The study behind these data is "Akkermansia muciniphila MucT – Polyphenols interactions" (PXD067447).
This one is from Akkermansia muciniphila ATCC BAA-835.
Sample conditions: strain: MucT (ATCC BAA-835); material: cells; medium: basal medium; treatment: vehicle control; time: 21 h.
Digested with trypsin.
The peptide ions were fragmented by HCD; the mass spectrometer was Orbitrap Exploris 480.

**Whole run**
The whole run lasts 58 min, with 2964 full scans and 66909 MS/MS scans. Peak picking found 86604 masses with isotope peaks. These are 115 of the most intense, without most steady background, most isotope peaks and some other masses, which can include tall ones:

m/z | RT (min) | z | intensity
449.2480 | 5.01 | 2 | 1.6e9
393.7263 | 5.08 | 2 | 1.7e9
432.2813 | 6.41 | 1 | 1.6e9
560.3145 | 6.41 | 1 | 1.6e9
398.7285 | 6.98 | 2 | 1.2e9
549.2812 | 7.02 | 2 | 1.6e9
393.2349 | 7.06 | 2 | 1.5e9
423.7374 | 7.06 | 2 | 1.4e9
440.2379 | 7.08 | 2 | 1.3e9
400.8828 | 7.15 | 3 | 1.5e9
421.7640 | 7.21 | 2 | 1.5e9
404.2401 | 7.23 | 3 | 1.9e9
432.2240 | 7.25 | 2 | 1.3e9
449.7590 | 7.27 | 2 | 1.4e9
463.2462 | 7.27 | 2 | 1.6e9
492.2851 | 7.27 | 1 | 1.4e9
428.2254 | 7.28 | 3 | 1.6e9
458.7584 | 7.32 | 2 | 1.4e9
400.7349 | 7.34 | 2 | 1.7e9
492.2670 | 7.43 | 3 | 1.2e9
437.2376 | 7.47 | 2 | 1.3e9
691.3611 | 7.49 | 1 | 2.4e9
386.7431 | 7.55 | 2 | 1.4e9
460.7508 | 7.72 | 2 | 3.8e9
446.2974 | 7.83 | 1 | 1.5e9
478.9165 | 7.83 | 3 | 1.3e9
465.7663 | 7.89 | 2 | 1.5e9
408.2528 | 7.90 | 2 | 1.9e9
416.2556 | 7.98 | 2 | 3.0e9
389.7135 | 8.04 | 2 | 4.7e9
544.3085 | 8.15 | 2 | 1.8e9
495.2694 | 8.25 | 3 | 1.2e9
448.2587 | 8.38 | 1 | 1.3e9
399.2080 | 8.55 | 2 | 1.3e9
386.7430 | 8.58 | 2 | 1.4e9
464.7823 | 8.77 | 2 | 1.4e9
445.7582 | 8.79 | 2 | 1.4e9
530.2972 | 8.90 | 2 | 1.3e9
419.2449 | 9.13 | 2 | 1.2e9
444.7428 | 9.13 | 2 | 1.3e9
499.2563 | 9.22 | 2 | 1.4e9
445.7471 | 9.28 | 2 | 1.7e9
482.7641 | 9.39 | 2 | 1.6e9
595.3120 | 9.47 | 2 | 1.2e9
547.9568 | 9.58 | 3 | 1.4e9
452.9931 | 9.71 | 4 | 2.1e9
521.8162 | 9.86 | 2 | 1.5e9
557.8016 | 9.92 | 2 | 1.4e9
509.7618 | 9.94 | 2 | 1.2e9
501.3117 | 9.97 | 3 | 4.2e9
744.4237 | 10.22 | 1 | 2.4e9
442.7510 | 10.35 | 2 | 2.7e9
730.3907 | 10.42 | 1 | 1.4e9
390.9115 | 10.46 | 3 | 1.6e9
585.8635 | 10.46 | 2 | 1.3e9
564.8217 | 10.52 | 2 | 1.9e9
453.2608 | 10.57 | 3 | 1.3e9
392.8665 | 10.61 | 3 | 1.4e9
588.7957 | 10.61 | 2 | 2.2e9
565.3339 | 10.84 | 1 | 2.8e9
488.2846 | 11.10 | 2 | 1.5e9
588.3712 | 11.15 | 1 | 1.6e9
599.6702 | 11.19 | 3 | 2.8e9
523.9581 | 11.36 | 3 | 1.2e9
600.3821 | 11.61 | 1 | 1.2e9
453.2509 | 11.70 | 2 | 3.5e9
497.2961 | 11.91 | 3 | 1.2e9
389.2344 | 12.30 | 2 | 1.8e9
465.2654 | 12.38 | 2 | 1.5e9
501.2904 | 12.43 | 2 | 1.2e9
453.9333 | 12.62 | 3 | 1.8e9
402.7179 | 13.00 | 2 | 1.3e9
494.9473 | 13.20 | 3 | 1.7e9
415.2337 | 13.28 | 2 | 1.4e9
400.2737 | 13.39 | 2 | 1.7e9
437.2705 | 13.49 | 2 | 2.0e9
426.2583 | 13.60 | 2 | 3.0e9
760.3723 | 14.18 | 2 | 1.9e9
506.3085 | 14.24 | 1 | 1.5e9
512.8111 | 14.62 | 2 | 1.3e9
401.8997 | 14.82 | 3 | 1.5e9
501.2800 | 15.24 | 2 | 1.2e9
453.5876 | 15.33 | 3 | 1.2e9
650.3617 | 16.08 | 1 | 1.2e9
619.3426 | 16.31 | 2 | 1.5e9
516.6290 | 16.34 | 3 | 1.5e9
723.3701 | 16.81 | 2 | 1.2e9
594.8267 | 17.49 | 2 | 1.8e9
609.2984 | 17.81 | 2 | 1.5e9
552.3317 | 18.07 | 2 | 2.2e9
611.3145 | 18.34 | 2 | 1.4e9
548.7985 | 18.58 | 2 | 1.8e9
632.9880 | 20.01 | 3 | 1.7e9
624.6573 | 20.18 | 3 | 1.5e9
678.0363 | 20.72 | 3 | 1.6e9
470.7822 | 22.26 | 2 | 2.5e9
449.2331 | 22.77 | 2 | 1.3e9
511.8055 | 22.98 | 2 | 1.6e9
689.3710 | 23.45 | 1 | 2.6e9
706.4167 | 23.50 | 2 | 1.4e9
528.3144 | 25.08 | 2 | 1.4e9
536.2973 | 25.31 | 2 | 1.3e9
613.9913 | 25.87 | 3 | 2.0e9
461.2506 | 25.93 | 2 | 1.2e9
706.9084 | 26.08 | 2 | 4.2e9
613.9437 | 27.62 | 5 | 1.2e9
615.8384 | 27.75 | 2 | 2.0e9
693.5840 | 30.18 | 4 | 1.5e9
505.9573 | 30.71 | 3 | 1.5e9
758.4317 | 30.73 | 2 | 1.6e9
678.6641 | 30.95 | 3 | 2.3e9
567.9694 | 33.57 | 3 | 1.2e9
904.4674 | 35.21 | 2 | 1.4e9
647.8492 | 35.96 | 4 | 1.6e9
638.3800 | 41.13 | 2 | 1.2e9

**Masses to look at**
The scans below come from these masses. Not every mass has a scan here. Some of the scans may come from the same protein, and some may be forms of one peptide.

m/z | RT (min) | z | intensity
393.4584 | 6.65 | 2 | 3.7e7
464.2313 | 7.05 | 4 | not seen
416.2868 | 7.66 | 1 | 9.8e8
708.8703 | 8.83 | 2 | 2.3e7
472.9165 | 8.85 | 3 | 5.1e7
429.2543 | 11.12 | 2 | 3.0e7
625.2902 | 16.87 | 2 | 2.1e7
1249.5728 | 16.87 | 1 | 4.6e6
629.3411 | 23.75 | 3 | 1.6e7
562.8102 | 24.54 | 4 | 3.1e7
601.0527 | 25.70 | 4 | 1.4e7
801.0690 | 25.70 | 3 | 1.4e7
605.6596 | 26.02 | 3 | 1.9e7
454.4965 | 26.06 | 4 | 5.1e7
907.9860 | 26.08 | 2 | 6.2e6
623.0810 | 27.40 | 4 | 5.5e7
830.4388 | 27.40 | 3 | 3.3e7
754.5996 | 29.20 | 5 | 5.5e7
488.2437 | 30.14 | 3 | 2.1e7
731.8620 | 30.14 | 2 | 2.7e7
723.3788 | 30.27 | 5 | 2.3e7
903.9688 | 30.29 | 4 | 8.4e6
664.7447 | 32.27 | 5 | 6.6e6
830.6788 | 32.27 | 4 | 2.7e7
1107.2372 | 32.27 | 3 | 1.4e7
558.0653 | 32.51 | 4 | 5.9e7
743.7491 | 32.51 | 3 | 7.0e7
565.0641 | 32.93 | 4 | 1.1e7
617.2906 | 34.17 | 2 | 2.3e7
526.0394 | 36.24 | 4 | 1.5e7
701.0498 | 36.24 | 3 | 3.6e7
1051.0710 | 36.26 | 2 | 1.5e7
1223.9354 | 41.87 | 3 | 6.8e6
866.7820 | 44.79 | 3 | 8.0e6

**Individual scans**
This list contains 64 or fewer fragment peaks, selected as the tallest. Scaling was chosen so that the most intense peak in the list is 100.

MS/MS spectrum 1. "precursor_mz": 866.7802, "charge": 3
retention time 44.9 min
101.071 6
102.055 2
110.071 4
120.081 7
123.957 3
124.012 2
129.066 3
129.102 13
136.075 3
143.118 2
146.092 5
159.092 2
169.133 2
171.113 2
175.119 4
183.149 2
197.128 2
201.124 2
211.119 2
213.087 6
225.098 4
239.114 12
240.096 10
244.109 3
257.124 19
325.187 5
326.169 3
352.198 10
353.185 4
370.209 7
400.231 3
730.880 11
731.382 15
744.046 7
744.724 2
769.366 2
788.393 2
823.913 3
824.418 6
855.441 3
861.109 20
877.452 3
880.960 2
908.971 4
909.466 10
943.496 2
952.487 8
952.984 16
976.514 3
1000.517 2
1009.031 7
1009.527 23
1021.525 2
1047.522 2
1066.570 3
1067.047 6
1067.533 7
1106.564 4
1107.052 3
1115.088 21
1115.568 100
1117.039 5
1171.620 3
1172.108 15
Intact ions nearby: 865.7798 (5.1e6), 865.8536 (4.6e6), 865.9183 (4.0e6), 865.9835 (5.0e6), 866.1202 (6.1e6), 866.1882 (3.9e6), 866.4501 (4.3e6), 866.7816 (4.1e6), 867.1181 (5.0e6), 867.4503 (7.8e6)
First choice: QQIPDLSGLADFQFGPAWARPGAR
Estimated confidence: fairly confident, 90%
Matched peaks: a1 = 101.071 | imm. F = 120.081 | imm. W = 159.092 | y1 = 175.119 | b2-H2O = 239.114 | b2-NH3 = 240.096 | b2 = 257.124 | internal IPD = 326.169 | b3-H2O = 352.198 | b3-NH3 = 353.185 | b3 = 370.209 | y4 = 400.231 | y13^2 = 730.880 | y13^2+i = 731.382 | y14^2 = 788.393 | y15^2 = 823.913 | parent-NH3^3 = 861.109 | y17^2 = 908.971 | y18^2 = 952.487 | y18^2+i = 952.984 | y19-NH3^2 = 1000.517 | y19^2 = 1009.031 | y10-NH3 = 1021.525

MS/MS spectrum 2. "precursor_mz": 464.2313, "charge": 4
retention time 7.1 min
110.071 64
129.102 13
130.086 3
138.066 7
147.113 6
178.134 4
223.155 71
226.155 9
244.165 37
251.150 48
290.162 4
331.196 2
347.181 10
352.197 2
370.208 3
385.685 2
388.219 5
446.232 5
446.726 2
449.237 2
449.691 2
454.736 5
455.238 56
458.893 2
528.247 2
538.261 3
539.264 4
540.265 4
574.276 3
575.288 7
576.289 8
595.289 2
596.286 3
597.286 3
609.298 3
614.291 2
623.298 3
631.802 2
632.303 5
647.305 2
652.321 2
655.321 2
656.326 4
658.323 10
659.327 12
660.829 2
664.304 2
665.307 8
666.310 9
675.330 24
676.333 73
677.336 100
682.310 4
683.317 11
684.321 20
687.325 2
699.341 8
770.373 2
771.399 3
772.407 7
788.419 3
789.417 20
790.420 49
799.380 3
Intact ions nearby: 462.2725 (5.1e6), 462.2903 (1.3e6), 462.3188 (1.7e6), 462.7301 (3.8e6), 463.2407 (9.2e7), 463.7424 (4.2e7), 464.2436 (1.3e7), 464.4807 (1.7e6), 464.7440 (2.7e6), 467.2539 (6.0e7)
First choice: (pyro)-QEAVKHLWQSSWM(ox)PK
Estimated confidence: leaning, 65%
Matched peaks: imm. H = 110.071 | y1-H2O = 129.102 | y1-NH3 = 130.086 | y1 = 147.113 | y2-H2O = 226.155 | y2 = 244.165 | y10^2 = 658.323 | b6-NH3 = 659.327 | y5 = 664.304 | b6 = 676.333 | b7-H2O = 771.399 | b7-NH3 = 772.407 | b7 = 789.417
Probable second peptide in the scan: HITGEGSPK (2+), giving b2 = 251.150 | y3 = 331.196 | b3 = 352.197 | y4 = 388.219 | b5 = 538.261 | y6 = 574.276 | y7 = 675.330 | b7 = 682.310

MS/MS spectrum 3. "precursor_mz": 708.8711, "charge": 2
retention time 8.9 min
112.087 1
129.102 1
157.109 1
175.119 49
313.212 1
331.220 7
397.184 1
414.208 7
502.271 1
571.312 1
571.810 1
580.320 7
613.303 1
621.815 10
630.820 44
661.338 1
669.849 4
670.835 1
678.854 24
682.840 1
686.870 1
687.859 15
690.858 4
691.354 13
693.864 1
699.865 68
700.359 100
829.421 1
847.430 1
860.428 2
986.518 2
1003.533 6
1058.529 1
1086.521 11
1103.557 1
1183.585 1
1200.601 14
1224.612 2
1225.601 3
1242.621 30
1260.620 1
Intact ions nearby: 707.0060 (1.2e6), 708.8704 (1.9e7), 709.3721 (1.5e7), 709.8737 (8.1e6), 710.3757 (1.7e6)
First choice: QERPVSYPERR
Estimated confidence: confident, 99%
Matched peaks: imm. R-NH3 = 112.087 | y1-H2O = 157.109 | y1 = 175.119 | y2-H2O = 313.212 | y2 = 331.220 | b3-NH3 = 397.184 | b3 = 414.208 | y8^2 = 502.271 | y9-H2O^2 = 571.312 | y9-NH3^2 = 571.810 | y9^2 = 580.320 | b10-NH3^2 = 613.303 | b10^2 = 621.815 | parent-H2O^2 = 699.865 | parent-NH3^2 = 700.359 | b7 = 860.428 | y8 = 1003.533 | a9 = 1058.529 | b9 = 1086.521 | b10-H2O = 1224.612 | b10-NH3 = 1225.601 | b10 = 1242.621

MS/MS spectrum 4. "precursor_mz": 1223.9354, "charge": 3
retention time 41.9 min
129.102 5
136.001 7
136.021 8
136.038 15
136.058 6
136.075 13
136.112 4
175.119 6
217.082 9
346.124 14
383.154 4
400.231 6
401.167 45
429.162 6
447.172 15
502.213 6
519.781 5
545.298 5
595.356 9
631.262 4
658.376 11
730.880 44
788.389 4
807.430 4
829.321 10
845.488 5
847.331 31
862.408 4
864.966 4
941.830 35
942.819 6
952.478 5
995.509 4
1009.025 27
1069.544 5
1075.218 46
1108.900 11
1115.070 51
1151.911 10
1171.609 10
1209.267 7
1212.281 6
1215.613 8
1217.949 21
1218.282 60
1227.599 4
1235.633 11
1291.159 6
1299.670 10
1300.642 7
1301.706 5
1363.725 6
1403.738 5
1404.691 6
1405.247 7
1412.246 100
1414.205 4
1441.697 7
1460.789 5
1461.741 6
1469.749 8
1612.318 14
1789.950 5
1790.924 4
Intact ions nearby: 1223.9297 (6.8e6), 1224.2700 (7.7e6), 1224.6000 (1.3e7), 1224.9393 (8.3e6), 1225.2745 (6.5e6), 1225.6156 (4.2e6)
Compared with scan 1, this peptide measures about 1071.47 Da heavier. Recurring here: scan 1's y1, y4, y13^2, y14^2, y18^2 and y19^2. Moved by the same mass: that scan's b3 to 1441.697 (b13 here).
First choice: TDETPSTDPKQQIPDLSGLADFQFGPAWARPGAR
Estimated confidence: confident, 99%
Matched peaks: y1 = 175.119 | b2 = 217.082 | b3 = 346.124 | y4 = 400.231 | internal PSTD = 401.167 | b4-H2O = 429.162 | b4 = 447.172 | y10^2 = 519.781 | internal PKQQI = 595.356 | b6 = 631.262 | y13^2 = 730.880 | y14^2 = 788.389 | b8-H2O = 829.321 | b8 = 847.331 | y18^2 = 952.478 | y19^2 = 1009.025 | y31^3 = 1108.900 | y21^2 = 1115.070 | y32^3 = 1151.911 | y22^2 = 1171.609 | parent-H2O^3 = 1217.949 | parent-H2O^3+i = 1218.282 | y23^2 = 1235.633 | y24-NH3^2 = 1291.159 | y24^2 = 1299.670 | y25^2 = 1363.725 | y26-NH3^2 = 1403.738 | y26^2 = 1412.246 | b13 = 1441.697 | y27^2 = 1469.749 | y30^2 = 1612.318

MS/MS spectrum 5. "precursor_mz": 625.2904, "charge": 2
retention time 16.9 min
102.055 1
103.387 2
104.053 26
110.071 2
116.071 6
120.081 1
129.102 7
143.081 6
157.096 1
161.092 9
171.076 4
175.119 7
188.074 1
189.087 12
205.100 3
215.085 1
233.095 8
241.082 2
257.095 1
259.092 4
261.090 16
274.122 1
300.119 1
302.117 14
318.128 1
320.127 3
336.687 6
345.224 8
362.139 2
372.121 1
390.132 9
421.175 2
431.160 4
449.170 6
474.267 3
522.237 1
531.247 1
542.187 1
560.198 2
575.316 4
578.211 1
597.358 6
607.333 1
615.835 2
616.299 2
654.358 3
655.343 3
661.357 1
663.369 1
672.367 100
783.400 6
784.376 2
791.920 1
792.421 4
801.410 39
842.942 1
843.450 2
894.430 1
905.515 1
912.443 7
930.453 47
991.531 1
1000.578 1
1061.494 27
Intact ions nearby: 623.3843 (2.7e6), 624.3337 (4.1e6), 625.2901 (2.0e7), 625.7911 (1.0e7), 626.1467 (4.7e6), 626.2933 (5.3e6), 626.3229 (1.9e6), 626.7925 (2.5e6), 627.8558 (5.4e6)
First choice: STMEEPTEGLR
Estimated confidence: confident, 99%
Matched peaks: imm. E = 102.055 | imm. M = 104.053 | a2 = 161.092 | b2-H2O = 171.076 | y1 = 175.119 | b2 = 189.087 | internal TM-CO = 205.100 | internal TM-H2O = 215.085 | internal TM = 233.095 | internal EE-H2O = 241.082 | internal EE = 259.092 | internal ME = 261.090 | b3-H2O = 302.117 | b3 = 320.127 | y6^2 = 336.687 | y3 = 345.224 | internal TME = 362.139 | internal MEE-H2O = 372.121 | internal MEE = 390.132 | a4 = 421.175 | b4-H2O = 431.160 | b4 = 449.170 | y4 = 474.267 | y9^2 = 531.247 | b5-H2O = 560.198 | y5 = 575.316 | b5 = 578.211 | y6-H2O = 654.358 | y6-NH3 = 655.343 | y6 = 672.367 | y7-H2O = 783.400 | y7-NH3 = 784.376 | y7 = 801.410 | y8-H2O = 912.443 | y8 = 930.453 | y9 = 1061.494

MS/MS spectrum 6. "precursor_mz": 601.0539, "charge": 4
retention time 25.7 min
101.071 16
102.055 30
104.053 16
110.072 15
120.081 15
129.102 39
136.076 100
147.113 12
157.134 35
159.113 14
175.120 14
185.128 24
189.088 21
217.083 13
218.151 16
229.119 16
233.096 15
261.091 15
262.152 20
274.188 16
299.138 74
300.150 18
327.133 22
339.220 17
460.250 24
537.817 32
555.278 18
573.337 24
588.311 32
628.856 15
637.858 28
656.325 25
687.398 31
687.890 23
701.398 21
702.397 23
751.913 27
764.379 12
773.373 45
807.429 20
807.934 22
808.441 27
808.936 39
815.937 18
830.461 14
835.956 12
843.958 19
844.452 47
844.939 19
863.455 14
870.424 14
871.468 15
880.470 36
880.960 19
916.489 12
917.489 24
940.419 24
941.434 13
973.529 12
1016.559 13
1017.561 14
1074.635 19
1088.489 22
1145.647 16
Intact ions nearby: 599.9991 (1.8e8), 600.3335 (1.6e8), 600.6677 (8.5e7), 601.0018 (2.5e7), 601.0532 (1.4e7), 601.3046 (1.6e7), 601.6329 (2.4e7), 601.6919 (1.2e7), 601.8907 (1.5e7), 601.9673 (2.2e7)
First choice: YYESVEQEVEAPKGDFKAIAK
Estimated confidence: confident, 99%
Matched peaks: imm. Q = 101.071 | imm. E = 102.055 | imm. F = 120.081 | y1-H2O = 129.102 | imm. Y = 136.076 | y1 = 147.113 | y2 = 218.151 | a2 = 299.138 | b2 = 327.133 | y6^2 = 339.220 | y10^2 = 537.817 | y11^2 = 573.337 | y12-H2O^2 = 628.856 | y12^2 = 637.858 | y13^2 = 687.398 | y14^2 = 751.913 | y15-NH3^2 = 807.429 | y15-NH3^2+i = 807.934 | y15-NH3^2+2i = 808.441 | y15-NH3^2+3i = 808.936 | y15^2 = 815.937 | y16-H2O^2 = 871.468 | y16^2 = 880.470 | y18^2 = 973.529 | y10 = 1074.635 | y11 = 1145.647
Probable second peptide in the scan: IADLNKQVSQLQGEVR (3+), giving y1 = 175.120 | b2 = 185.128 | y2 = 274.188 | y4 = 460.250 | y5 = 588.311 | y6 = 701.398 | y8 = 916.489

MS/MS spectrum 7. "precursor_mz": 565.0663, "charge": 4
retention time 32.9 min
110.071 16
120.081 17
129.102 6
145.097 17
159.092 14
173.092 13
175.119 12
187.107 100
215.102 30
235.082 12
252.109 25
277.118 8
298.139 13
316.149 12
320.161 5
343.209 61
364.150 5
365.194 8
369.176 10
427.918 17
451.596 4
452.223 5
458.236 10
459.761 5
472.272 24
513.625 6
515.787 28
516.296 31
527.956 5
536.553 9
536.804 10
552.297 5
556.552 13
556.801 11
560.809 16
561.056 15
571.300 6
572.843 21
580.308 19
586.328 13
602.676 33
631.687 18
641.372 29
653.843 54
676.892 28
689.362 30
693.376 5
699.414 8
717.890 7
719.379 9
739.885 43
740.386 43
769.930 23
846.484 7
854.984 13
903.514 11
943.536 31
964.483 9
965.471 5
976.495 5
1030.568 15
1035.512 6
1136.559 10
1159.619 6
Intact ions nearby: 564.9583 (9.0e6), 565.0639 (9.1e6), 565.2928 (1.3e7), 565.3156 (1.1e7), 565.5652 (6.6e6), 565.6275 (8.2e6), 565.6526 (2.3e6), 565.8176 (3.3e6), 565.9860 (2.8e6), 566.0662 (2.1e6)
First choice: NHLSPGLWAHLIQLSGTTRR
Estimated confidence: confident, 99%
Matched peaks: imm. H = 110.071 | imm. W = 159.092 | y1 = 175.119 | b2-NH3 = 235.082 | b2 = 252.109 | b3 = 365.194 | y11^3 = 427.918 | y12^3 = 451.596 | b4 = 452.223 | y8^2 = 459.761 | y13^3 = 513.625 | y9^2 = 516.296 | y19^4 = 536.553 | y19^4+i = 536.804 | parent-NH3^4 = 560.809 | parent-NH3^4+i = 561.056 | y10^2 = 572.843 | y16^3 = 602.676 | y17^3 = 631.687 | y11^2 = 641.372 | y12^2 = 676.892 | b7 = 719.379 | y13^2 = 769.930 | y15^2 = 854.984 | y16^2 = 903.514 | b9 = 976.495
Probable second peptide in the scan: DVTAFESPFLKDPAR (3+), giving b2 = 215.102 | b3 = 316.149 | y3 = 343.209 | y4 = 458.236 | y5 = 586.328 | y6 = 699.414 | y7 = 846.484 | y8 = 943.536 | y9 = 1030.568

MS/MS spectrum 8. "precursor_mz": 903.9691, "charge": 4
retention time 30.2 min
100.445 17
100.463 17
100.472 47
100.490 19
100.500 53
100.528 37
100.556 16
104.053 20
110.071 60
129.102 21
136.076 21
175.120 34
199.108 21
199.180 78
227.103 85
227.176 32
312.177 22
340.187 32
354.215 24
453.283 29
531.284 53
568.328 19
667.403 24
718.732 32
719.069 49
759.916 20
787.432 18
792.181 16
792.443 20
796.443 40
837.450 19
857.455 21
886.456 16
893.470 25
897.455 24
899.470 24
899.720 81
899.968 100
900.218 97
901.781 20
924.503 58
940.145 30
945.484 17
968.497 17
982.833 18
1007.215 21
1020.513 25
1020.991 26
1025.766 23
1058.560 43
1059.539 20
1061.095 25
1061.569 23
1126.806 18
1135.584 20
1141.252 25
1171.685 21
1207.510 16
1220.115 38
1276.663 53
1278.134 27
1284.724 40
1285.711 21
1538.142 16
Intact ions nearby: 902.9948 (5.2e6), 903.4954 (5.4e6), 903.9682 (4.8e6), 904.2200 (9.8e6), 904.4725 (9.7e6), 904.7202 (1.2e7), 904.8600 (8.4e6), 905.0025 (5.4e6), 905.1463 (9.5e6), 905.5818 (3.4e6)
First choice: STMEEPTEGLRVELRPVDSGLAALHQEVQKHR
Estimated confidence: fairly confident, 90%
Matched peaks: imm. M = 104.053 | imm. H = 110.071 | y1 = 175.120 | y2 = 312.177 | y8^2 = 531.284 | y4 = 568.328 | y5 = 667.403 | y19^3 = 718.732 | y19^3+i = 719.069 | y14^2 = 787.432 | y6 = 796.443 | parent-H2O^4 = 899.470 | parent-NH3^4 = 899.720 | parent-NH3^4+i = 899.968 | parent-NH3^4+2i = 900.218 | y7 = 924.503 | b27^3 = 982.833 | b18^2 = 1020.513 | y8 = 1061.569 | b23^2 = 1220.115 | b24^2 = 1276.663

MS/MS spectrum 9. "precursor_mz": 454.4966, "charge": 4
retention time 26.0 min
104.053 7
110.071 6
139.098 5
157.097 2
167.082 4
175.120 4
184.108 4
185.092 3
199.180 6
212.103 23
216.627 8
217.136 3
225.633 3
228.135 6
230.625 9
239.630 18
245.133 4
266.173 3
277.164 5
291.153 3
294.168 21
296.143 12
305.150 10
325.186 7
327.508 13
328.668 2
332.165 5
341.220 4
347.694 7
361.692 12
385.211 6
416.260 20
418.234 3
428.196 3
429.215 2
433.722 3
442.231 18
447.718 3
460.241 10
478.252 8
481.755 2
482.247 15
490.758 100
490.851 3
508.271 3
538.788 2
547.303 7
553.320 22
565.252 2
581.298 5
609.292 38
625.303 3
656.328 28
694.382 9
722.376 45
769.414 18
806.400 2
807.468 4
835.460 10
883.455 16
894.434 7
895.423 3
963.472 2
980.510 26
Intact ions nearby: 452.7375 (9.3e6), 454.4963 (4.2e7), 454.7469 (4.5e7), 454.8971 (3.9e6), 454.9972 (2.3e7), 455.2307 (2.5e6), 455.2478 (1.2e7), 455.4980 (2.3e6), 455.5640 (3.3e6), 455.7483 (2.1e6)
First choice: RHPSMLIPNLCHGLAR
Estimated confidence: confident, 99%
Matched peaks: imm. M = 104.053 | imm. H = 110.071 | internal PS-CO = 157.097 | internal PS-H2O = 167.082 | y1 = 175.120 | internal PN-CO = 184.108 | internal PS = 185.092 | internal PN = 212.103 | internal ML-CO = 217.136 | internal NL = 228.135 | b4-H2O^2 = 230.625 | b4^2 = 239.630 | internal ML = 245.133 | a2 = 266.173 | y5^2 = 277.164 | b2 = 294.168 | b5-H2O^2 = 296.143 | b5^2 = 305.150 | internal IPN = 325.186 | y9^3 = 327.508 | y6^2 = 328.668 | internal SML = 332.165 | b6^2 = 361.692 | y7^2 = 385.211 | y4 = 416.260 | b7^2 = 418.234 | internal PNLC = 428.196 | internal PSML = 429.215 | y8-NH3^2 = 433.722 | y8^2 = 442.231 | b4-H2O = 460.241 | b4 = 478.252 | y9-NH3^2 = 482.247 | y9^2 = 490.758 | y10-NH3^2 = 538.788 | y10^2 = 547.303 | y5 = 553.320 | internal PNLCH = 565.252 | a5 = 581.298 | b5 = 609.292 | y6 = 656.328 | a6 = 694.382 | b6 = 722.376 | y7 = 769.414 | a7 = 807.468 | b7 = 835.460 | y8 = 883.455 | y9 = 980.510

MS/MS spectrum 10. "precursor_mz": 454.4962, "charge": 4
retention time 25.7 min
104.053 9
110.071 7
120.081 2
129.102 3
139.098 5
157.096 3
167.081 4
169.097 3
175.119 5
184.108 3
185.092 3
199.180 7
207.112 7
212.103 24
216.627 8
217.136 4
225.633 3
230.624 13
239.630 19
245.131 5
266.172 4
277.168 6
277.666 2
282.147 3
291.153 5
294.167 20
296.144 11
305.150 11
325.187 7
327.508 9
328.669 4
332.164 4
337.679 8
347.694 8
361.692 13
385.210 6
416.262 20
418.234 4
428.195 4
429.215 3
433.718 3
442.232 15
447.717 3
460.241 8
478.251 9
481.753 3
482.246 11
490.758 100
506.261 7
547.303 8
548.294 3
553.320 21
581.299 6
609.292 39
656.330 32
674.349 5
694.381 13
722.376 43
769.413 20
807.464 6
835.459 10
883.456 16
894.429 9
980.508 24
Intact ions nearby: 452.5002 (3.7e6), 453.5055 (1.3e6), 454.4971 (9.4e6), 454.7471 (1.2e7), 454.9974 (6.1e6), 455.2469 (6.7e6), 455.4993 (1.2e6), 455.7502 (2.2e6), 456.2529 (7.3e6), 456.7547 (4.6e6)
Same precursor as scan 9 and at about the same time. Recurring here: scan 9's y7, y7^2, y8, y8^2, y9, y9^2, y9^3 and y10^2.
First choice: RHPSMLIPNLCHGLAR
Estimated confidence: confident, 99%
Matched peaks: imm. M = 104.053 | imm. H = 110.071 | internal PS-CO = 157.096 | internal PS-H2O = 167.081 | y1 = 175.119 | internal PN-CO = 184.108 | internal PS = 185.092 | internal PN = 212.103 | internal ML-CO = 217.136 | b4-H2O^2 = 230.624 | b4^2 = 239.630 | internal ML = 245.131 | a2 = 266.172 | b2 = 294.167 | b5-H2O^2 = 296.144 | b5^2 = 305.150 | internal IPN = 325.187 | y9^3 = 327.508 | y6^2 = 328.669 | internal SML = 332.164 | b6^2 = 361.692 | y7^2 = 385.210 | y4 = 416.262 | b7^2 = 418.234 | internal PNLC = 428.195 | internal PSML = 429.215 | y8-NH3^2 = 433.718 | y8^2 = 442.232 | b4-H2O = 460.241 | b4 = 478.251 | y9-NH3^2 = 482.246 | y9^2 = 490.758 | y10^2 = 547.303 | y5 = 553.320 | a5 = 581.299 | b5 = 609.292 | y6 = 656.330 | a6 = 694.381 | b6 = 722.376 | y7 = 769.413 | a7 = 807.464 | b7 = 835.459 | y8 = 883.456 | y9 = 980.508

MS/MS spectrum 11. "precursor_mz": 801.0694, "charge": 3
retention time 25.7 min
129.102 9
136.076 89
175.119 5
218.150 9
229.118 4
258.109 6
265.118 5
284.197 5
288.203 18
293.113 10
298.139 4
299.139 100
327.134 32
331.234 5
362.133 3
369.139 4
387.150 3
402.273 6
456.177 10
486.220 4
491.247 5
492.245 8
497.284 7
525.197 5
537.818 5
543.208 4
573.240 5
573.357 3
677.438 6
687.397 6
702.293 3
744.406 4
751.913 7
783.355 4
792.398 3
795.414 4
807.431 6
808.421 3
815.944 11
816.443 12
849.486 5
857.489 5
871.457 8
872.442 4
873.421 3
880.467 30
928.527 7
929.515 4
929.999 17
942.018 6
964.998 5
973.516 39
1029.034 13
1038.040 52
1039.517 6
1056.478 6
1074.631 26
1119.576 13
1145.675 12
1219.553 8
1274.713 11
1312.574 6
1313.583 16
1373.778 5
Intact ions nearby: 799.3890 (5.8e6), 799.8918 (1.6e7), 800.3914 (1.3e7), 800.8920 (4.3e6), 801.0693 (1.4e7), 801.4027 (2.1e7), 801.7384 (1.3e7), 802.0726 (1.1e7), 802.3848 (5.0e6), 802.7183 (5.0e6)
The same neutral mass as scan 6, in a different charge state and at about the same time. Recurring here: scan 6's y2, y10, y10^2, y13^2, y14^2, y15^2, y16^2 and y18^2.
First choice: YYESVEQEVEAPKGDFKAIAK
Estimated confidence: confident, 99%
Matched peaks: y1-H2O = 129.102 | imm. Y = 136.076 | y2 = 218.150 | internal VE = 229.118 | internal EQ = 258.109 | internal YE-CO = 265.118 | internal YE = 293.113 | internal EAP = 298.139 | a2 = 299.139 | b2 = 327.134 | y3 = 331.234 | internal EQE-H2O = 369.139 | internal EQE = 387.150 | y4 = 402.273 | b3 = 456.177 | internal VEQE = 486.220 | b4-H2O = 525.197 | y10^2 = 537.818 | b4 = 543.208 | y6 = 677.438 | y13^2 = 687.397 | y14^2 = 751.913 | y15-NH3^2 = 807.431 | y15^2 = 815.944 | y15^2+i = 816.443 | y8 = 849.486 | y16-H2O^2 = 871.457 | y16^2 = 880.467 | y17^2 = 929.999 | y18-NH3^2 = 964.998 | y18^2 = 973.516 | y19-H2O^2 = 1029.034 | y19^2 = 1038.040 | y10 = 1074.631 | y20^2 = 1119.576 | y11 = 1145.675 | y12 = 1274.713 | y13 = 1373.778

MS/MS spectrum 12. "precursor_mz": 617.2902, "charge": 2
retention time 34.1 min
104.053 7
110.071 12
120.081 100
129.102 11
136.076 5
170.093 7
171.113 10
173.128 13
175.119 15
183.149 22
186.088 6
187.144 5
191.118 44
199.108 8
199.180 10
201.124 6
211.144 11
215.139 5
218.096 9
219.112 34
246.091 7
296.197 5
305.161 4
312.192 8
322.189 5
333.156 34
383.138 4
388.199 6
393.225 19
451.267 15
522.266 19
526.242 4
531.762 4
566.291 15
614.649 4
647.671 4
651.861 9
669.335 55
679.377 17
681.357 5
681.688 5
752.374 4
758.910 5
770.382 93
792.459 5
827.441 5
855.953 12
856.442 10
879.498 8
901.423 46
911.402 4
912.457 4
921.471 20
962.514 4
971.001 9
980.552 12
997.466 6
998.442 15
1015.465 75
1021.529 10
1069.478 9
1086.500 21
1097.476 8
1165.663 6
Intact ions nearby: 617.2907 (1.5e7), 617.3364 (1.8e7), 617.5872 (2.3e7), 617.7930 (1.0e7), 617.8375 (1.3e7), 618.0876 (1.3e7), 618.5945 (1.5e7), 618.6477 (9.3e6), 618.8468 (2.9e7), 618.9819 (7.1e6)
First choice: FANMTFEAFR
Estimated confidence: confident, 99%
Matched peaks: imm. M = 104.053 | imm. F = 120.081 | y1 = 175.119 | internal AN = 186.088 | a2 = 191.118 | internal NM-CO = 218.096 | b2 = 219.112 | internal NM = 246.091 | a3 = 305.161 | y2 = 322.189 | b3 = 333.156 | y3 = 393.225 | y4 = 522.266 | y5 = 669.335 | y6-H2O = 752.374 | y6 = 770.382 | y7 = 901.423 | y8-NH3 = 998.442 | y8 = 1015.465 | y9-NH3 = 1069.478 | y9 = 1086.500
Probable second peptide in the scan: TPIITVMGHVDHGKTSLLDYIR (4+), giving b2 = 199.108 | b3 = 312.192 | y3 = 451.267 | y4 = 566.291 | y5 = 679.377 | y6 = 792.459 | y7 = 879.498 | y10 = 1165.663

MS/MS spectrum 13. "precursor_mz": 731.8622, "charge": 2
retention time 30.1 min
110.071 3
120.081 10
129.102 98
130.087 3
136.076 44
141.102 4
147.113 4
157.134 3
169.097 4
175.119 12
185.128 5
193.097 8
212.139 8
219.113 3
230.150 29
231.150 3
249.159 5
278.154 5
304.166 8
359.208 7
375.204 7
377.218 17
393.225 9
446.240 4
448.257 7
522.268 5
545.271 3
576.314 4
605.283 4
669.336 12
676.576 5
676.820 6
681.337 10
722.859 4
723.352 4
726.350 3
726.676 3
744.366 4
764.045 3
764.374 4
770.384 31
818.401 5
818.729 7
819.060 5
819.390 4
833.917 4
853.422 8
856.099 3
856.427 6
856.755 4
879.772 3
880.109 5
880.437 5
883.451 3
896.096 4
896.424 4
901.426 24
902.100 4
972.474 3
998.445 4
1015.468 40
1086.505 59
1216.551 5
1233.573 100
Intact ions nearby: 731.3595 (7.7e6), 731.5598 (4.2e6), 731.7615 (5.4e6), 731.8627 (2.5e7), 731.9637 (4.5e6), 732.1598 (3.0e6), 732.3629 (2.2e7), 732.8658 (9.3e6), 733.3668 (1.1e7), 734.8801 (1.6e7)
Against scan 12, the neutral mass is about 229.14 Da heavier. The peaks in common include scan 12's y1, y3, y4, y5, y6, y7, y8 and y9. Moved by the same mass: scan 12's b2 to 448.257 (b4 here).
First choice: TKFANMTFEAFR
Estimated confidence: confident, 99%
Matched peaks: imm. F = 120.081 | y1 = 175.119 | b2-H2O = 212.139 | internal FA = 219.113 | b2 = 230.150 | b3-H2O = 359.208 | b3 = 377.218 | y3 = 393.225 | b4 = 448.257 | y4 = 522.268 | b5-NH3 = 545.271 | y5 = 669.336 | y11^2 = 681.337 | parent-H2O^2 = 722.859 | parent-NH3^2 = 723.352 | y6 = 770.384 | y7 = 901.426 | y8-NH3 = 998.445 | y8 = 1015.468 | y9 = 1086.505 | y10-NH3 = 1216.551 | y10 = 1233.573

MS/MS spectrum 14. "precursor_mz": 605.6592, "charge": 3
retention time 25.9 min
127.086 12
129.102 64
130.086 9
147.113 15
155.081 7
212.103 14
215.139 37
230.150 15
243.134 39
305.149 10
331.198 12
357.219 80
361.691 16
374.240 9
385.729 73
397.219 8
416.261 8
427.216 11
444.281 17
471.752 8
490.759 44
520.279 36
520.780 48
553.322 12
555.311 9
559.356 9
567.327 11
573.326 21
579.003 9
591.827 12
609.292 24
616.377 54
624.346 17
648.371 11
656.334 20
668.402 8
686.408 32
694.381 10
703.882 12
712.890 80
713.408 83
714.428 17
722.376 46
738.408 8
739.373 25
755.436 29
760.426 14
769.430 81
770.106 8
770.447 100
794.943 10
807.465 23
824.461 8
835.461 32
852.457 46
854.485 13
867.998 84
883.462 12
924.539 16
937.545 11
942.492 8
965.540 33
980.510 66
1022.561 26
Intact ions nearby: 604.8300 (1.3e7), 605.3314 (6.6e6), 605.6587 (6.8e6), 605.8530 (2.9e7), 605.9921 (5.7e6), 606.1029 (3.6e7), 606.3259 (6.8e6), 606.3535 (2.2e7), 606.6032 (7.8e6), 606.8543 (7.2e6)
The same neutral mass as scan 10, in a different charge state and at about the same time. Recurring here: scan 10's b6^2, b7, y4, y5, y6, y8, y9 and y9^2.
First choice: RHPSMLIPNLCHGLAR
Estimated confidence: confident, 99%
Matched peaks: b5^2 = 305.149 | b6^2 = 361.691 | y4 = 416.261 | y9^2 = 490.759 | y5 = 553.322 | b5 = 609.292 | y6 = 656.334 | a6 = 694.381 | y13-H2O^2 = 703.882 | y13^2 = 712.890 | b6 = 722.376 | a7 = 807.465 | b7 = 835.461 | y8 = 883.462 | y9 = 980.510
Probable second peptide in the scan: IETTKIPADRIGELIGPGGKNIK (4+), giving y1 = 147.113 | b2 = 243.134 | y3 = 374.240 | y5 = 559.356 | b5 = 573.326 | y6 = 616.377 | b6 = 686.408 | y8 = 770.447

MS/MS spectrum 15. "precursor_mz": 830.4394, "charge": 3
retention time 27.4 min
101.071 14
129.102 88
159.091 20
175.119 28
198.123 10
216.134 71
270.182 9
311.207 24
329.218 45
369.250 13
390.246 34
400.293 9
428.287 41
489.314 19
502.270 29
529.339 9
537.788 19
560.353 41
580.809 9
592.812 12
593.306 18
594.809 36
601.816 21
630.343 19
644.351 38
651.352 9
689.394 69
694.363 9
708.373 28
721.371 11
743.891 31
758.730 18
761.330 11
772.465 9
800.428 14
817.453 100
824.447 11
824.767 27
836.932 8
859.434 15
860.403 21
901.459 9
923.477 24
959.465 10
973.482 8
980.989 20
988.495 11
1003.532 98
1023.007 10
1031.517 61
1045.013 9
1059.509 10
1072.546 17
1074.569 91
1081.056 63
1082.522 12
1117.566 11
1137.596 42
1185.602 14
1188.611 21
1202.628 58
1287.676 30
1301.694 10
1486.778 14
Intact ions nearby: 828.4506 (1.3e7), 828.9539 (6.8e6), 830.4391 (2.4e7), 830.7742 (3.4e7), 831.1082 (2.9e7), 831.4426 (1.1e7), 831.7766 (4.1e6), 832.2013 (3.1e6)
First choice: SKIVTDKSEEAVQAWQEAVSKR
Estimated confidence: confident, 99%
Matched peaks: imm. Q = 101.071 | imm. W = 159.091 | y1 = 175.119 | b2-H2O = 198.123 | b2 = 216.134 | b3-H2O = 311.207 | b3 = 329.218 | y3 = 390.246 | a4 = 400.293 | b4 = 428.287 | y4 = 489.314 | y8^2 = 502.270 | b5 = 529.339 | y9^2 = 537.788 | y5 = 560.353 | y10-H2O^2 = 592.812 | y10-NH3^2 = 593.306 | b11^2 = 594.809 | y10^2 = 601.816 | y11^2 = 651.352 | y6 = 689.394 | b13^2 = 708.373 | b14^2 = 743.891 | y20^3 = 758.730 | y7-NH3 = 800.428 | y7 = 817.453 | parent-NH3^3 = 824.767 | b15^2 = 836.932 | y15^2 = 859.434 | y16^2 = 923.477 | y17^2 = 980.989 | y8 = 1003.532 | y18-NH3^2 = 1023.007 | y18^2 = 1031.517 | y9 = 1074.569 | y19^2 = 1081.056 | b10 = 1117.566 | y20^2 = 1137.596 | y10-NH3 = 1185.602 | b11 = 1188.611 | y10 = 1202.628 | b12 = 1287.676 | y11 = 1301.694 | b14 = 1486.778

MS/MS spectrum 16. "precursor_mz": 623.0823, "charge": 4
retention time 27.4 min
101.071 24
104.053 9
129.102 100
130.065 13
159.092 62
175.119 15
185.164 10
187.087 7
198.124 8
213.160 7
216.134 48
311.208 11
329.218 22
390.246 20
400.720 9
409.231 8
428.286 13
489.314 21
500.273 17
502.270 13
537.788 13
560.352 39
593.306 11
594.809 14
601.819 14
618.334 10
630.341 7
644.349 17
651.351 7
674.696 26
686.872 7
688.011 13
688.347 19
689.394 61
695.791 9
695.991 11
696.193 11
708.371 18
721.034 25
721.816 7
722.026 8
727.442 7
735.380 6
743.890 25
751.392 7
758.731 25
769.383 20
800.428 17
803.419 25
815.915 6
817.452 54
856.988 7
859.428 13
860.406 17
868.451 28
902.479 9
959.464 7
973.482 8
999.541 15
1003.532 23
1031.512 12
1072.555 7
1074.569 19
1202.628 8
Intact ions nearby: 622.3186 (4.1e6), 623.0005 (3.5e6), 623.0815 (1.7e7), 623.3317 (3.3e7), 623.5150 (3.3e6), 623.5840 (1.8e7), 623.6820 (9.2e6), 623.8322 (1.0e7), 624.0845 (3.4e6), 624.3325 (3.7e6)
Same neutral mass as scan 15, in a different charge state and at about the same time. The peaks in common include that scan's y9, y9^2, y10, y10^2, y11^2, y15^2, y18^2 and y20^3.
First choice: SKIVTDKSEEAVQAWQEAVSKR
Estimated confidence: confident, 99%
Matched peaks: imm. Q = 101.071 | imm. W = 159.092 | y1 = 175.119 | internal IV-CO = 185.164 | b2-H2O = 198.124 | internal IV = 213.160 | b2 = 216.134 | b3-H2O = 311.208 | b3 = 329.218 | y3 = 390.246 | y7-NH3^2 = 400.720 | y7^2 = 409.231 | b4 = 428.286 | y4 = 489.314 | y8^2 = 502.270 | y9^2 = 537.788 | y5 = 560.352 | y10-NH3^2 = 593.306 | b11^2 = 594.809 | y10^2 = 601.819 | y11^2 = 651.351 | y12^2 = 686.872 | y18^3 = 688.011 | y18^3+i = 688.347 | y6 = 689.394 | b13^2 = 708.371 | y19^3 = 721.034 | b14-NH3^2 = 735.380 | b14^2 = 743.890 | y13^2 = 751.392 | y20^3 = 758.731 | y7-NH3 = 800.428 | y14^2 = 815.915 | y7 = 817.452 | y15^2 = 859.428 | y8 = 1003.532 | y18^2 = 1031.512 | y9 = 1074.569 | y10 = 1202.628

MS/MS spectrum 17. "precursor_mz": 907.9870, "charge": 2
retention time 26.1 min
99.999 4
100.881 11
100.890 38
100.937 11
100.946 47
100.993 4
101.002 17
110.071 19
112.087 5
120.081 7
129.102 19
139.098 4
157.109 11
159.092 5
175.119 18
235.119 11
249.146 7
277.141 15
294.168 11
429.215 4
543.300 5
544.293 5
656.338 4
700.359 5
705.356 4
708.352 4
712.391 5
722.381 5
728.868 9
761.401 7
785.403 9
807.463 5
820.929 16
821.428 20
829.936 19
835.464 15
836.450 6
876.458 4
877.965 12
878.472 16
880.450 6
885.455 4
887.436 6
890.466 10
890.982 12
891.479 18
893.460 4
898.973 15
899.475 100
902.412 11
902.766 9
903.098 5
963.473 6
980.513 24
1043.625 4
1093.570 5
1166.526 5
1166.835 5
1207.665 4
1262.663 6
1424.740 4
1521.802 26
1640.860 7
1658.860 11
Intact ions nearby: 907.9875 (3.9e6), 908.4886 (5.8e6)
Same neutral mass as scan 9, at another charge and at about the same time. The peaks in common include that scan's b2, b6, b7, y1, y6 and y9.
First choice: RHPSMLIPNLCHGLAR
Estimated confidence: confident, 99%
Matched peaks: imm. H = 110.071 | imm. R-NH3 = 112.087 | y1-H2O = 157.109 | y1 = 175.119 | internal HP = 235.119 | b2-NH3 = 277.141 | b2 = 294.168 | internal PSML = 429.215 | y6 = 656.338 | b12^2 = 700.359 | b6-NH3 = 705.356 | b6 = 722.381 | b13^2 = 728.868 | y14^2 = 761.401 | b14^2 = 785.403 | a7 = 807.463 | b15^2 = 820.929 | y15-NH3^2 = 821.428 | y15^2 = 829.936 | b7 = 835.464 | parent-H2O^2 = 898.973 | parent-NH3^2 = 899.475 | y9-NH3 = 963.473 | y9 = 980.513 | b11 = 1262.663 | y13 = 1424.740 | y14 = 1521.802 | b15 = 1640.860 | y15 = 1658.860

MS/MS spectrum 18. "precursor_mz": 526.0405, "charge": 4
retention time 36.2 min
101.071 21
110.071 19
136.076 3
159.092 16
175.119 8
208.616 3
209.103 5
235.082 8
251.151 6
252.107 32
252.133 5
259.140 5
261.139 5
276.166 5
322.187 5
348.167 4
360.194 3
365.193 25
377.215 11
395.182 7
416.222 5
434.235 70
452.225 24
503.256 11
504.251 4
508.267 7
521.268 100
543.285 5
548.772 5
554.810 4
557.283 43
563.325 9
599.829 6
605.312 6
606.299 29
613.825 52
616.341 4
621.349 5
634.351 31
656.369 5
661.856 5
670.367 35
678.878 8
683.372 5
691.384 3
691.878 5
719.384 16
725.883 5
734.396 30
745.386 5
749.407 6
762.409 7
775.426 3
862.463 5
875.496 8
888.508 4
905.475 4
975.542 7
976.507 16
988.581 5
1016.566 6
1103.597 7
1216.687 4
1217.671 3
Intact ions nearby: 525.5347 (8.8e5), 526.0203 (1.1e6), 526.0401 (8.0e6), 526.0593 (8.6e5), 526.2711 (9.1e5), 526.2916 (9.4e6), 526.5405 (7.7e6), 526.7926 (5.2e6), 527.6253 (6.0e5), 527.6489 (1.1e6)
Compared with scan 7, the neutral mass is about 156.10 Da lighter. Shared peaks include scan 7's b2, b3, b4, b7, b9 and y1. Shifted by that mass, divided by the ion's charge: that scan's y11^2 to 563.325 (y10^2 here), y13^2 to 691.878 (y12^2 here).
First choice: NHLSPGLWAHLIQLSGTTR
Estimated confidence: confident, 99%
Matched peaks: imm. Q = 101.071 | imm. H = 110.071 | imm. W = 159.092 | y1 = 175.119 | y4-H2O^2 = 208.616 | internal AH = 209.103 | b2-NH3 = 235.082 | internal HL = 251.151 | b2 = 252.107 | y5-H2O^2 = 252.133 | y2-NH3 = 259.140 | y5^2 = 261.139 | y2 = 276.166 | internal AHL = 322.187 | b3-NH3 = 348.167 | b7^2 = 360.194 | b3 = 365.193 | y3 = 377.215 | internal WAH = 395.182 | y4-H2O = 416.222 | y4 = 434.235 | b4 = 452.225 | y5-H2O = 503.256 | internal LWAH = 508.267 | y5 = 521.268 | b10-NH3^2 = 548.772 | y10-NH3^2 = 554.810 | b10^2 = 557.283 | y10^2 = 563.325 | b11-NH3^2 = 605.312 | b6 = 606.299 | b11^2 = 613.825 | y6-H2O = 616.341 | y6 = 634.351 | b12-NH3^2 = 661.856 | b12^2 = 670.367 | y12-NH3^2 = 683.372 | a7 = 691.384 | y12^2 = 691.878 | b7 = 719.384 | b13-NH3^2 = 725.883 | b13^2 = 734.396 | y7-NH3 = 745.386 | y7 = 762.409 | y8 = 875.496 | b9 = 976.507 | y9 = 988.581

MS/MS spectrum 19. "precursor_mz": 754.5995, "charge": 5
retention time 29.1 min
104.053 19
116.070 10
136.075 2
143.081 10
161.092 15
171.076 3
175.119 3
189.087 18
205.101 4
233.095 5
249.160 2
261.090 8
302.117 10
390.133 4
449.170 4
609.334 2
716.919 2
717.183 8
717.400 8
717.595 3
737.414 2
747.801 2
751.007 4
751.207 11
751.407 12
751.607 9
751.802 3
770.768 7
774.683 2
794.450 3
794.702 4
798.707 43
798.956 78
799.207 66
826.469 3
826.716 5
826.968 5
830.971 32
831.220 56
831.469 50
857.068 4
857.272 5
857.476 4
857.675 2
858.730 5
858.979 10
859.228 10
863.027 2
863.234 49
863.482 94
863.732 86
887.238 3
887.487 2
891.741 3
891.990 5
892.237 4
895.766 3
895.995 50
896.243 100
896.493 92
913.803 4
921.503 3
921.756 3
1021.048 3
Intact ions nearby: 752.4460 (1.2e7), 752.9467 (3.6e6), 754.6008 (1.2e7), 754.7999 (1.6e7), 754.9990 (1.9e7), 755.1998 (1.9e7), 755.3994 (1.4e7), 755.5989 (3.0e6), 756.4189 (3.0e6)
Relative to scan 8, the neutral mass is about 156.11 Da heavier. Shared peaks include scan 8's y1. Shifted by that mass, divided by the ion's charge: scan 8's y8^2 to 609.334 (y9^2 here), y19^3 to 770.768 (y20^3 here).
First choice: STMEEPTEGLRVELRPVDSGLAALHQEVQKHRR
Estimated confidence: tentative, 60%
Matched peaks: imm. M = 104.053 | a2 = 161.092 | b2-H2O = 171.076 | y1 = 175.119 | b2 = 189.087 | b3-H2O = 302.117 | b4 = 449.170 | y9^2 = 609.334 | y20^3 = 770.768 | y18^2 = 1021.048

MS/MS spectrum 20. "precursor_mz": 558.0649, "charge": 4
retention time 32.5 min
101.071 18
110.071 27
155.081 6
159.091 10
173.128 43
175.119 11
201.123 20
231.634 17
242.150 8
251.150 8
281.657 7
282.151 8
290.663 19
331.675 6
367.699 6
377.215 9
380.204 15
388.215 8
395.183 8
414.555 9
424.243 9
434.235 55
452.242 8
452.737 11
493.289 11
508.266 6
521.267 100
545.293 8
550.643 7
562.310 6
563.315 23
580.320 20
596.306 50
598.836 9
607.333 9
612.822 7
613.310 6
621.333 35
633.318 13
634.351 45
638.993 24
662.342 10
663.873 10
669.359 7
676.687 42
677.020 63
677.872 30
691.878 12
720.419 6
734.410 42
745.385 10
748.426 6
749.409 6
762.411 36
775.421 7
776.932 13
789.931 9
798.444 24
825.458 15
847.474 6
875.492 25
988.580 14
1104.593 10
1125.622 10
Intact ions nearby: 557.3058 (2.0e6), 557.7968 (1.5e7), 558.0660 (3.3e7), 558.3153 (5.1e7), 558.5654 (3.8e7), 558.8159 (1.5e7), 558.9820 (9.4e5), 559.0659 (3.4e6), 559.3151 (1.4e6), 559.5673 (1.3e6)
Against scan 18, this peptide measures about 128.10 Da heavier. The peaks in common include scan 18's y4, y5, y6, y7, y8, y9, y10^2 and y12^2. Shifted by that mass, divided by the ion's charge: that scan's b2 to 380.204 (b3 here), b3 to 493.289 (b4 here), b4 to 580.320 (b5 here), b7 to 847.474 (b8 here), b7^2 to 424.243 (b8^2 here).
First choice: KNHLSPGLWAHLIQLSGTTR
Estimated confidence: confident, 99%
Matched peaks: imm. Q = 101.071 | imm. H = 110.071 | internal PG = 155.081 | imm. W = 159.091 | internal LS-CO = 173.128 | y1 = 175.119 | internal LS = 201.123 | internal IQ = 242.150 | internal HL = 251.150 | b5-H2O^2 = 281.657 | b5-NH3^2 = 282.151 | b5^2 = 290.663 | b7^2 = 367.699 | y3 = 377.215 | b3 = 380.204 | internal WAH = 395.183 | b11^3 = 414.555 | b8^2 = 424.243 | y4 = 434.235 | b4 = 493.289 | internal LWAH = 508.266 | y5 = 521.267 | y15^3 = 550.643 | b5-H2O = 562.310 | y10^2 = 563.315 | b5 = 580.320 | y11^2 = 598.836 | b11-NH3^2 = 612.822 | b11^2 = 621.333 | y6 = 634.351 | internal PGLWAH = 662.342 | b12-NH3^2 = 669.359 | b12^2 = 677.872 | y12^2 = 691.878 | b13^2 = 734.410 | y7-NH3 = 745.385 | y13^2 = 748.426 | y7 = 762.411 | y14^2 = 776.932 | b14-NH3^2 = 789.931 | b14^2 = 798.444 | y15^2 = 825.458 | b8 = 847.474 | y8 = 875.492 | y9 = 988.580 | b10 = 1104.593

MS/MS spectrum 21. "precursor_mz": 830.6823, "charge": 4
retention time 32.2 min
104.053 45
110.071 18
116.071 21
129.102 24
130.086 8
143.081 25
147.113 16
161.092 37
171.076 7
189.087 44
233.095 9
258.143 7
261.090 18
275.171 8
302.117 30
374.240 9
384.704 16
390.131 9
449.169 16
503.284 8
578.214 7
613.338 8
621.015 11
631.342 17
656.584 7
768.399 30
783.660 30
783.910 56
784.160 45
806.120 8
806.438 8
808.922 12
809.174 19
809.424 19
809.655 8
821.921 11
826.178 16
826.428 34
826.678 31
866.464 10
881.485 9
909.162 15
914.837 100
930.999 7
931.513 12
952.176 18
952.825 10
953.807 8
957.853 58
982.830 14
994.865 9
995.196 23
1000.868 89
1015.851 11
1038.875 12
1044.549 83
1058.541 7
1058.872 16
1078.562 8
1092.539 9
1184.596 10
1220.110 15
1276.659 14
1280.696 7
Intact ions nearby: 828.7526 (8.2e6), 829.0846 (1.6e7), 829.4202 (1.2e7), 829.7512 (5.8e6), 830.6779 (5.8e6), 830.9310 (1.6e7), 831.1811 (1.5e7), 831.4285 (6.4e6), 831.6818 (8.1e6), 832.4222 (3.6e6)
Against scan 8, this peptide measures about 293.15 Da lighter. Recurring here: that scan's b23^2, b24^2 and b27^3. Shifted by that mass, divided by the ion's charge: that scan's y6 to 503.284 (y4 here), y7 to 631.342 (y5 here), y8^2 to 384.704 (y6^2 here), y19^3 to 621.015 (y17^3 here).
First choice: STMEEPTEGLRVELRPVDSGLAALHQEVQK
Estimated confidence: confident, 99%
Matched peaks: imm. M = 104.053 | imm. H = 110.071 | y1-H2O = 129.102 | y1-NH3 = 130.086 | internal AA = 143.081 | y1 = 147.113 | a2 = 161.092 | b2-H2O = 171.076 | b2 = 189.087 | internal TM = 233.095 | y2-NH3 = 258.143 | internal ME = 261.090 | y2 = 275.171 | b3-H2O = 302.117 | y3 = 374.240 | y6^2 = 384.704 | internal MEE = 390.131 | b4 = 449.169 | y4 = 503.284 | b5 = 578.214 | y5-H2O = 613.338 | y17^3 = 621.015 | y5 = 631.342 | y6 = 768.399 | y28^4 = 783.660 | y28^4+i = 783.910 | y28^4+2i = 784.160 | y29^4 = 808.922 | y29^4+i = 809.174 | y29^4+2i = 809.424 | parent-H2O^4 = 826.178 | parent-NH3^4 = 826.428 | parent-NH3^4+i = 826.678 | y7 = 881.485 | y25^3 = 914.837 | y26^3 = 957.853 | b27^3 = 982.830 | y27^3 = 1000.868 | b28^3 = 1015.851 | y28^3 = 1044.549 | b29^3 = 1058.541 | b29^3+i = 1058.872 | b20^2 = 1092.539 | b22^2 = 1184.596 | b23^2 = 1220.110 | b24^2 = 1276.659 | y12 = 1280.696

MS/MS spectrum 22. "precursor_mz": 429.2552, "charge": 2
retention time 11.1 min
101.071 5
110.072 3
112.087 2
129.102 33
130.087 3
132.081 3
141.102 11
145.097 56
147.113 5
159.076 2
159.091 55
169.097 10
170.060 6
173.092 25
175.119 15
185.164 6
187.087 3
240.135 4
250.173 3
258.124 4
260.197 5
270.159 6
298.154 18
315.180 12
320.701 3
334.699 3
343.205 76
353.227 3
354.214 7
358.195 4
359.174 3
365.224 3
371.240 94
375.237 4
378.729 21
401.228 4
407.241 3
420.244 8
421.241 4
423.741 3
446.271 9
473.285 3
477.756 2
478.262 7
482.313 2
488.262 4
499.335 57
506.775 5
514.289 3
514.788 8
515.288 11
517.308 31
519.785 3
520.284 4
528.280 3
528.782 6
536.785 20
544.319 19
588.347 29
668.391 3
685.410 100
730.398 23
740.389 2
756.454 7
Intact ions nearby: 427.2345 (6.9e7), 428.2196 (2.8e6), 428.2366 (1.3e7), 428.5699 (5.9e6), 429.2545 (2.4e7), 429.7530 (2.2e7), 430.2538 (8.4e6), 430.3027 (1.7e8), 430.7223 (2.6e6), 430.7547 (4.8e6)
First choice: TAWKPVR
Estimated confidence: confident, 99%
Matched peaks: imm. R-NH3 = 112.087 | a2 = 145.097 | imm. W = 159.091 | b2 = 173.092 | y1 = 175.119 | y4^2 = 250.173 | internal AW = 258.124 | internal WK = 315.180 | y5-NH3^2 = 334.699 | y5^2 = 343.205 | y3-H2O = 353.227 | y3-NH3 = 354.214 | b3 = 359.174 | y3 = 371.240 | y6^2 = 378.729 | parent-H2O^2 = 420.244 | y4-NH3 = 482.313 | y4 = 499.335 | y5-NH3 = 668.391 | y5 = 685.410 | y6 = 756.454
Probable second peptide in the scan: TAPAAALSR (2+), giving y3 = 375.237 | y4 = 446.271 | y5 = 517.308 | y6 = 588.347

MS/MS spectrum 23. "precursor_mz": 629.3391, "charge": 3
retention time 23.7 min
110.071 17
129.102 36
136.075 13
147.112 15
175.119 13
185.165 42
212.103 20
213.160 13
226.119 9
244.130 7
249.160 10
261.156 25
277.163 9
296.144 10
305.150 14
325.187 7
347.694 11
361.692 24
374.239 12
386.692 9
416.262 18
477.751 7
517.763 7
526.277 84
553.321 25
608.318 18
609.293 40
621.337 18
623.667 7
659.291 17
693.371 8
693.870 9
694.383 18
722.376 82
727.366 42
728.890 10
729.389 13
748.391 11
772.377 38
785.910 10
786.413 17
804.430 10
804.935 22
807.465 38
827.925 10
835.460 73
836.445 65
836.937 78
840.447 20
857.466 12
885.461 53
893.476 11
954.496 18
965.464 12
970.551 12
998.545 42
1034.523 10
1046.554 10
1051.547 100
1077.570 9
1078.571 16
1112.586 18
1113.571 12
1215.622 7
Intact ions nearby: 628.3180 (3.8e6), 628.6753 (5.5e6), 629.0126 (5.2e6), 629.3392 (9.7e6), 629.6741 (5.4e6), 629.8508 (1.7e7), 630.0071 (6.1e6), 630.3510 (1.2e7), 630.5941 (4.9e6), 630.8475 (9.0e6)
Compared with scan 17, the neutral mass is about 71.04 Da heavier. The peaks in common include that scan's b6, b7 and y1. Shifted by that mass: that scan's y6 to 727.366, y9 to 1051.547.
First choice: RHPSMLIPNLC(pam)HGLAR
Estimated confidence: leaning, 75%
Matched peaks: imm. H = 110.071 | y1 = 175.119 | internal PN = 212.103 | y5^2 = 277.163 | b5-H2O^2 = 296.144 | b5^2 = 305.150 | internal IPN = 325.187 | b6^2 = 361.692 | y4 = 416.262 | y8^2 = 477.751 | y9-NH3^2 = 517.763 | y9^2 = 526.277 | y5 = 553.321 | b5 = 609.293 | parent-NH3^3 = 623.667 | a6 = 694.383 | b6 = 722.376 | y6 = 727.366 | y13^2 = 748.391 | a7 = 807.465 | b7 = 835.460 | y7 = 840.447 | y8 = 954.496 | y9-NH3 = 1034.523 | b9 = 1046.554 | y9 = 1051.547

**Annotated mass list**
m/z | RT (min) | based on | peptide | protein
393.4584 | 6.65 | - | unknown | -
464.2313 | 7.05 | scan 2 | (pyro)-QEAVKHLWQSSWM(ox)PK (uncertain) | a variant or close relative of Uncharacterized protein (B2UMG6), if the peptide is right
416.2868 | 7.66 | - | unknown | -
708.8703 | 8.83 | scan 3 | QERPVSYPERR | Uncharacterized protein (B2UMG6)
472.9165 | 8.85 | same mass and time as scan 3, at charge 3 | QERPVSYPERR | Uncharacterized protein (B2UMG6)
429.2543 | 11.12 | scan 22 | TAWKPVR | Uncharacterized protein (B2UMG6)
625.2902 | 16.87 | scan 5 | STMEEPTEGLR | Uncharacterized protein (B2UMG6)
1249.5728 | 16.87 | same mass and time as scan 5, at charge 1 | STMEEPTEGLR | Uncharacterized protein (B2UMG6)
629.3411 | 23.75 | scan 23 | RHPSMLIPNLC(pam)HGLAR (uncertain) | Uncharacterized protein (B2UMG6), if the peptide is right
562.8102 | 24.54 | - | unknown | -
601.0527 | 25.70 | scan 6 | YYESVEQEVEAPKGDFKAIAK | Uncharacterized protein (B2UMG6)
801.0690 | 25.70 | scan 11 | YYESVEQEVEAPKGDFKAIAK | Uncharacterized protein (B2UMG6)
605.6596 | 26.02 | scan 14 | RHPSMLIPNLCHGLAR | Uncharacterized protein (B2UMG6)
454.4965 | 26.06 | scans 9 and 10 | RHPSMLIPNLCHGLAR | Uncharacterized protein (B2UMG6)
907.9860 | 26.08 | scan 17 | RHPSMLIPNLCHGLAR | Uncharacterized protein (B2UMG6)
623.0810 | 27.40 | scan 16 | SKIVTDKSEEAVQAWQEAVSKR | Uncharacterized protein (B2UMG6)
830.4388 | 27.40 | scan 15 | SKIVTDKSEEAVQAWQEAVSKR | Uncharacterized protein (B2UMG6)
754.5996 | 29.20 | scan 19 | STMEEPTEGLRVELRPVDSGLAALHQEVQKHRR (uncertain) | Uncharacterized protein (B2UMG6), if the peptide is right
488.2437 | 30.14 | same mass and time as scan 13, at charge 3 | TKFANMTFEAFR | Uncharacterized protein (B2UMG6)
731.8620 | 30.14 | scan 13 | TKFANMTFEAFR | Uncharacterized protein (B2UMG6)
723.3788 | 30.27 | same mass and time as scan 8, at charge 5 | STMEEPTEGLRVELRPVDSGLAALHQEVQKHR | Uncharacterized protein (B2UMG6)
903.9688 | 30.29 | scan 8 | STMEEPTEGLRVELRPVDSGLAALHQEVQKHR | Uncharacterized protein (B2UMG6)
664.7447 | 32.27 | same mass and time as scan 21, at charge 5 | STMEEPTEGLRVELRPVDSGLAALHQEVQK | Uncharacterized protein (B2UMG6)
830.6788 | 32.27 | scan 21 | STMEEPTEGLRVELRPVDSGLAALHQEVQK | Uncharacterized protein (B2UMG6)
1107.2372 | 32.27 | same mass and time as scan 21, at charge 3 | STMEEPTEGLRVELRPVDSGLAALHQEVQK | Uncharacterized protein (B2UMG6)
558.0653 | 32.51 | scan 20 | KNHLSPGLWAHLIQLSGTTR | Uncharacterized protein (B2UMG6)
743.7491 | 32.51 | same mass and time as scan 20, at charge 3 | KNHLSPGLWAHLIQLSGTTR | Uncharacterized protein (B2UMG6)
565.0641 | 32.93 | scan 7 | NHLSPGLWAHLIQLSGTTRR | Uncharacterized protein (B2UMG6)
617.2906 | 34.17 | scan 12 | FANMTFEAFR | Uncharacterized protein (B2UMG6)
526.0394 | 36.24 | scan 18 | NHLSPGLWAHLIQLSGTTR | Uncharacterized protein (B2UMG6)
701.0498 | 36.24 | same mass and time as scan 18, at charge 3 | NHLSPGLWAHLIQLSGTTR | Uncharacterized protein (B2UMG6)
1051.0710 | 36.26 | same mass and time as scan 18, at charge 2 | NHLSPGLWAHLIQLSGTTR | Uncharacterized protein (B2UMG6)
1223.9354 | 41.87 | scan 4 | TDETPSTDPKQQIPDLSGLADFQFGPAWARPGAR | Uncharacterized protein (B2UMG6)
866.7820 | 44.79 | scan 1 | QQIPDLSGLADFQFGPAWARPGAR | Uncharacterized protein (B2UMG6)

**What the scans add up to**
- Scans 1, 3, 4, 5, 6, 7, 8, 9, 10, 11, 12, 13, 14, 15, 16, 17, 18, 20, 21 and 22: 15 peptides of Uncharacterized protein (Amuc_1704, B2UMG6). These scans cover residues 3-47, 103-134, 196-216, 242-282 and 323-358 of its 547 residues. Scans 2, 19 and 23 may belong here too.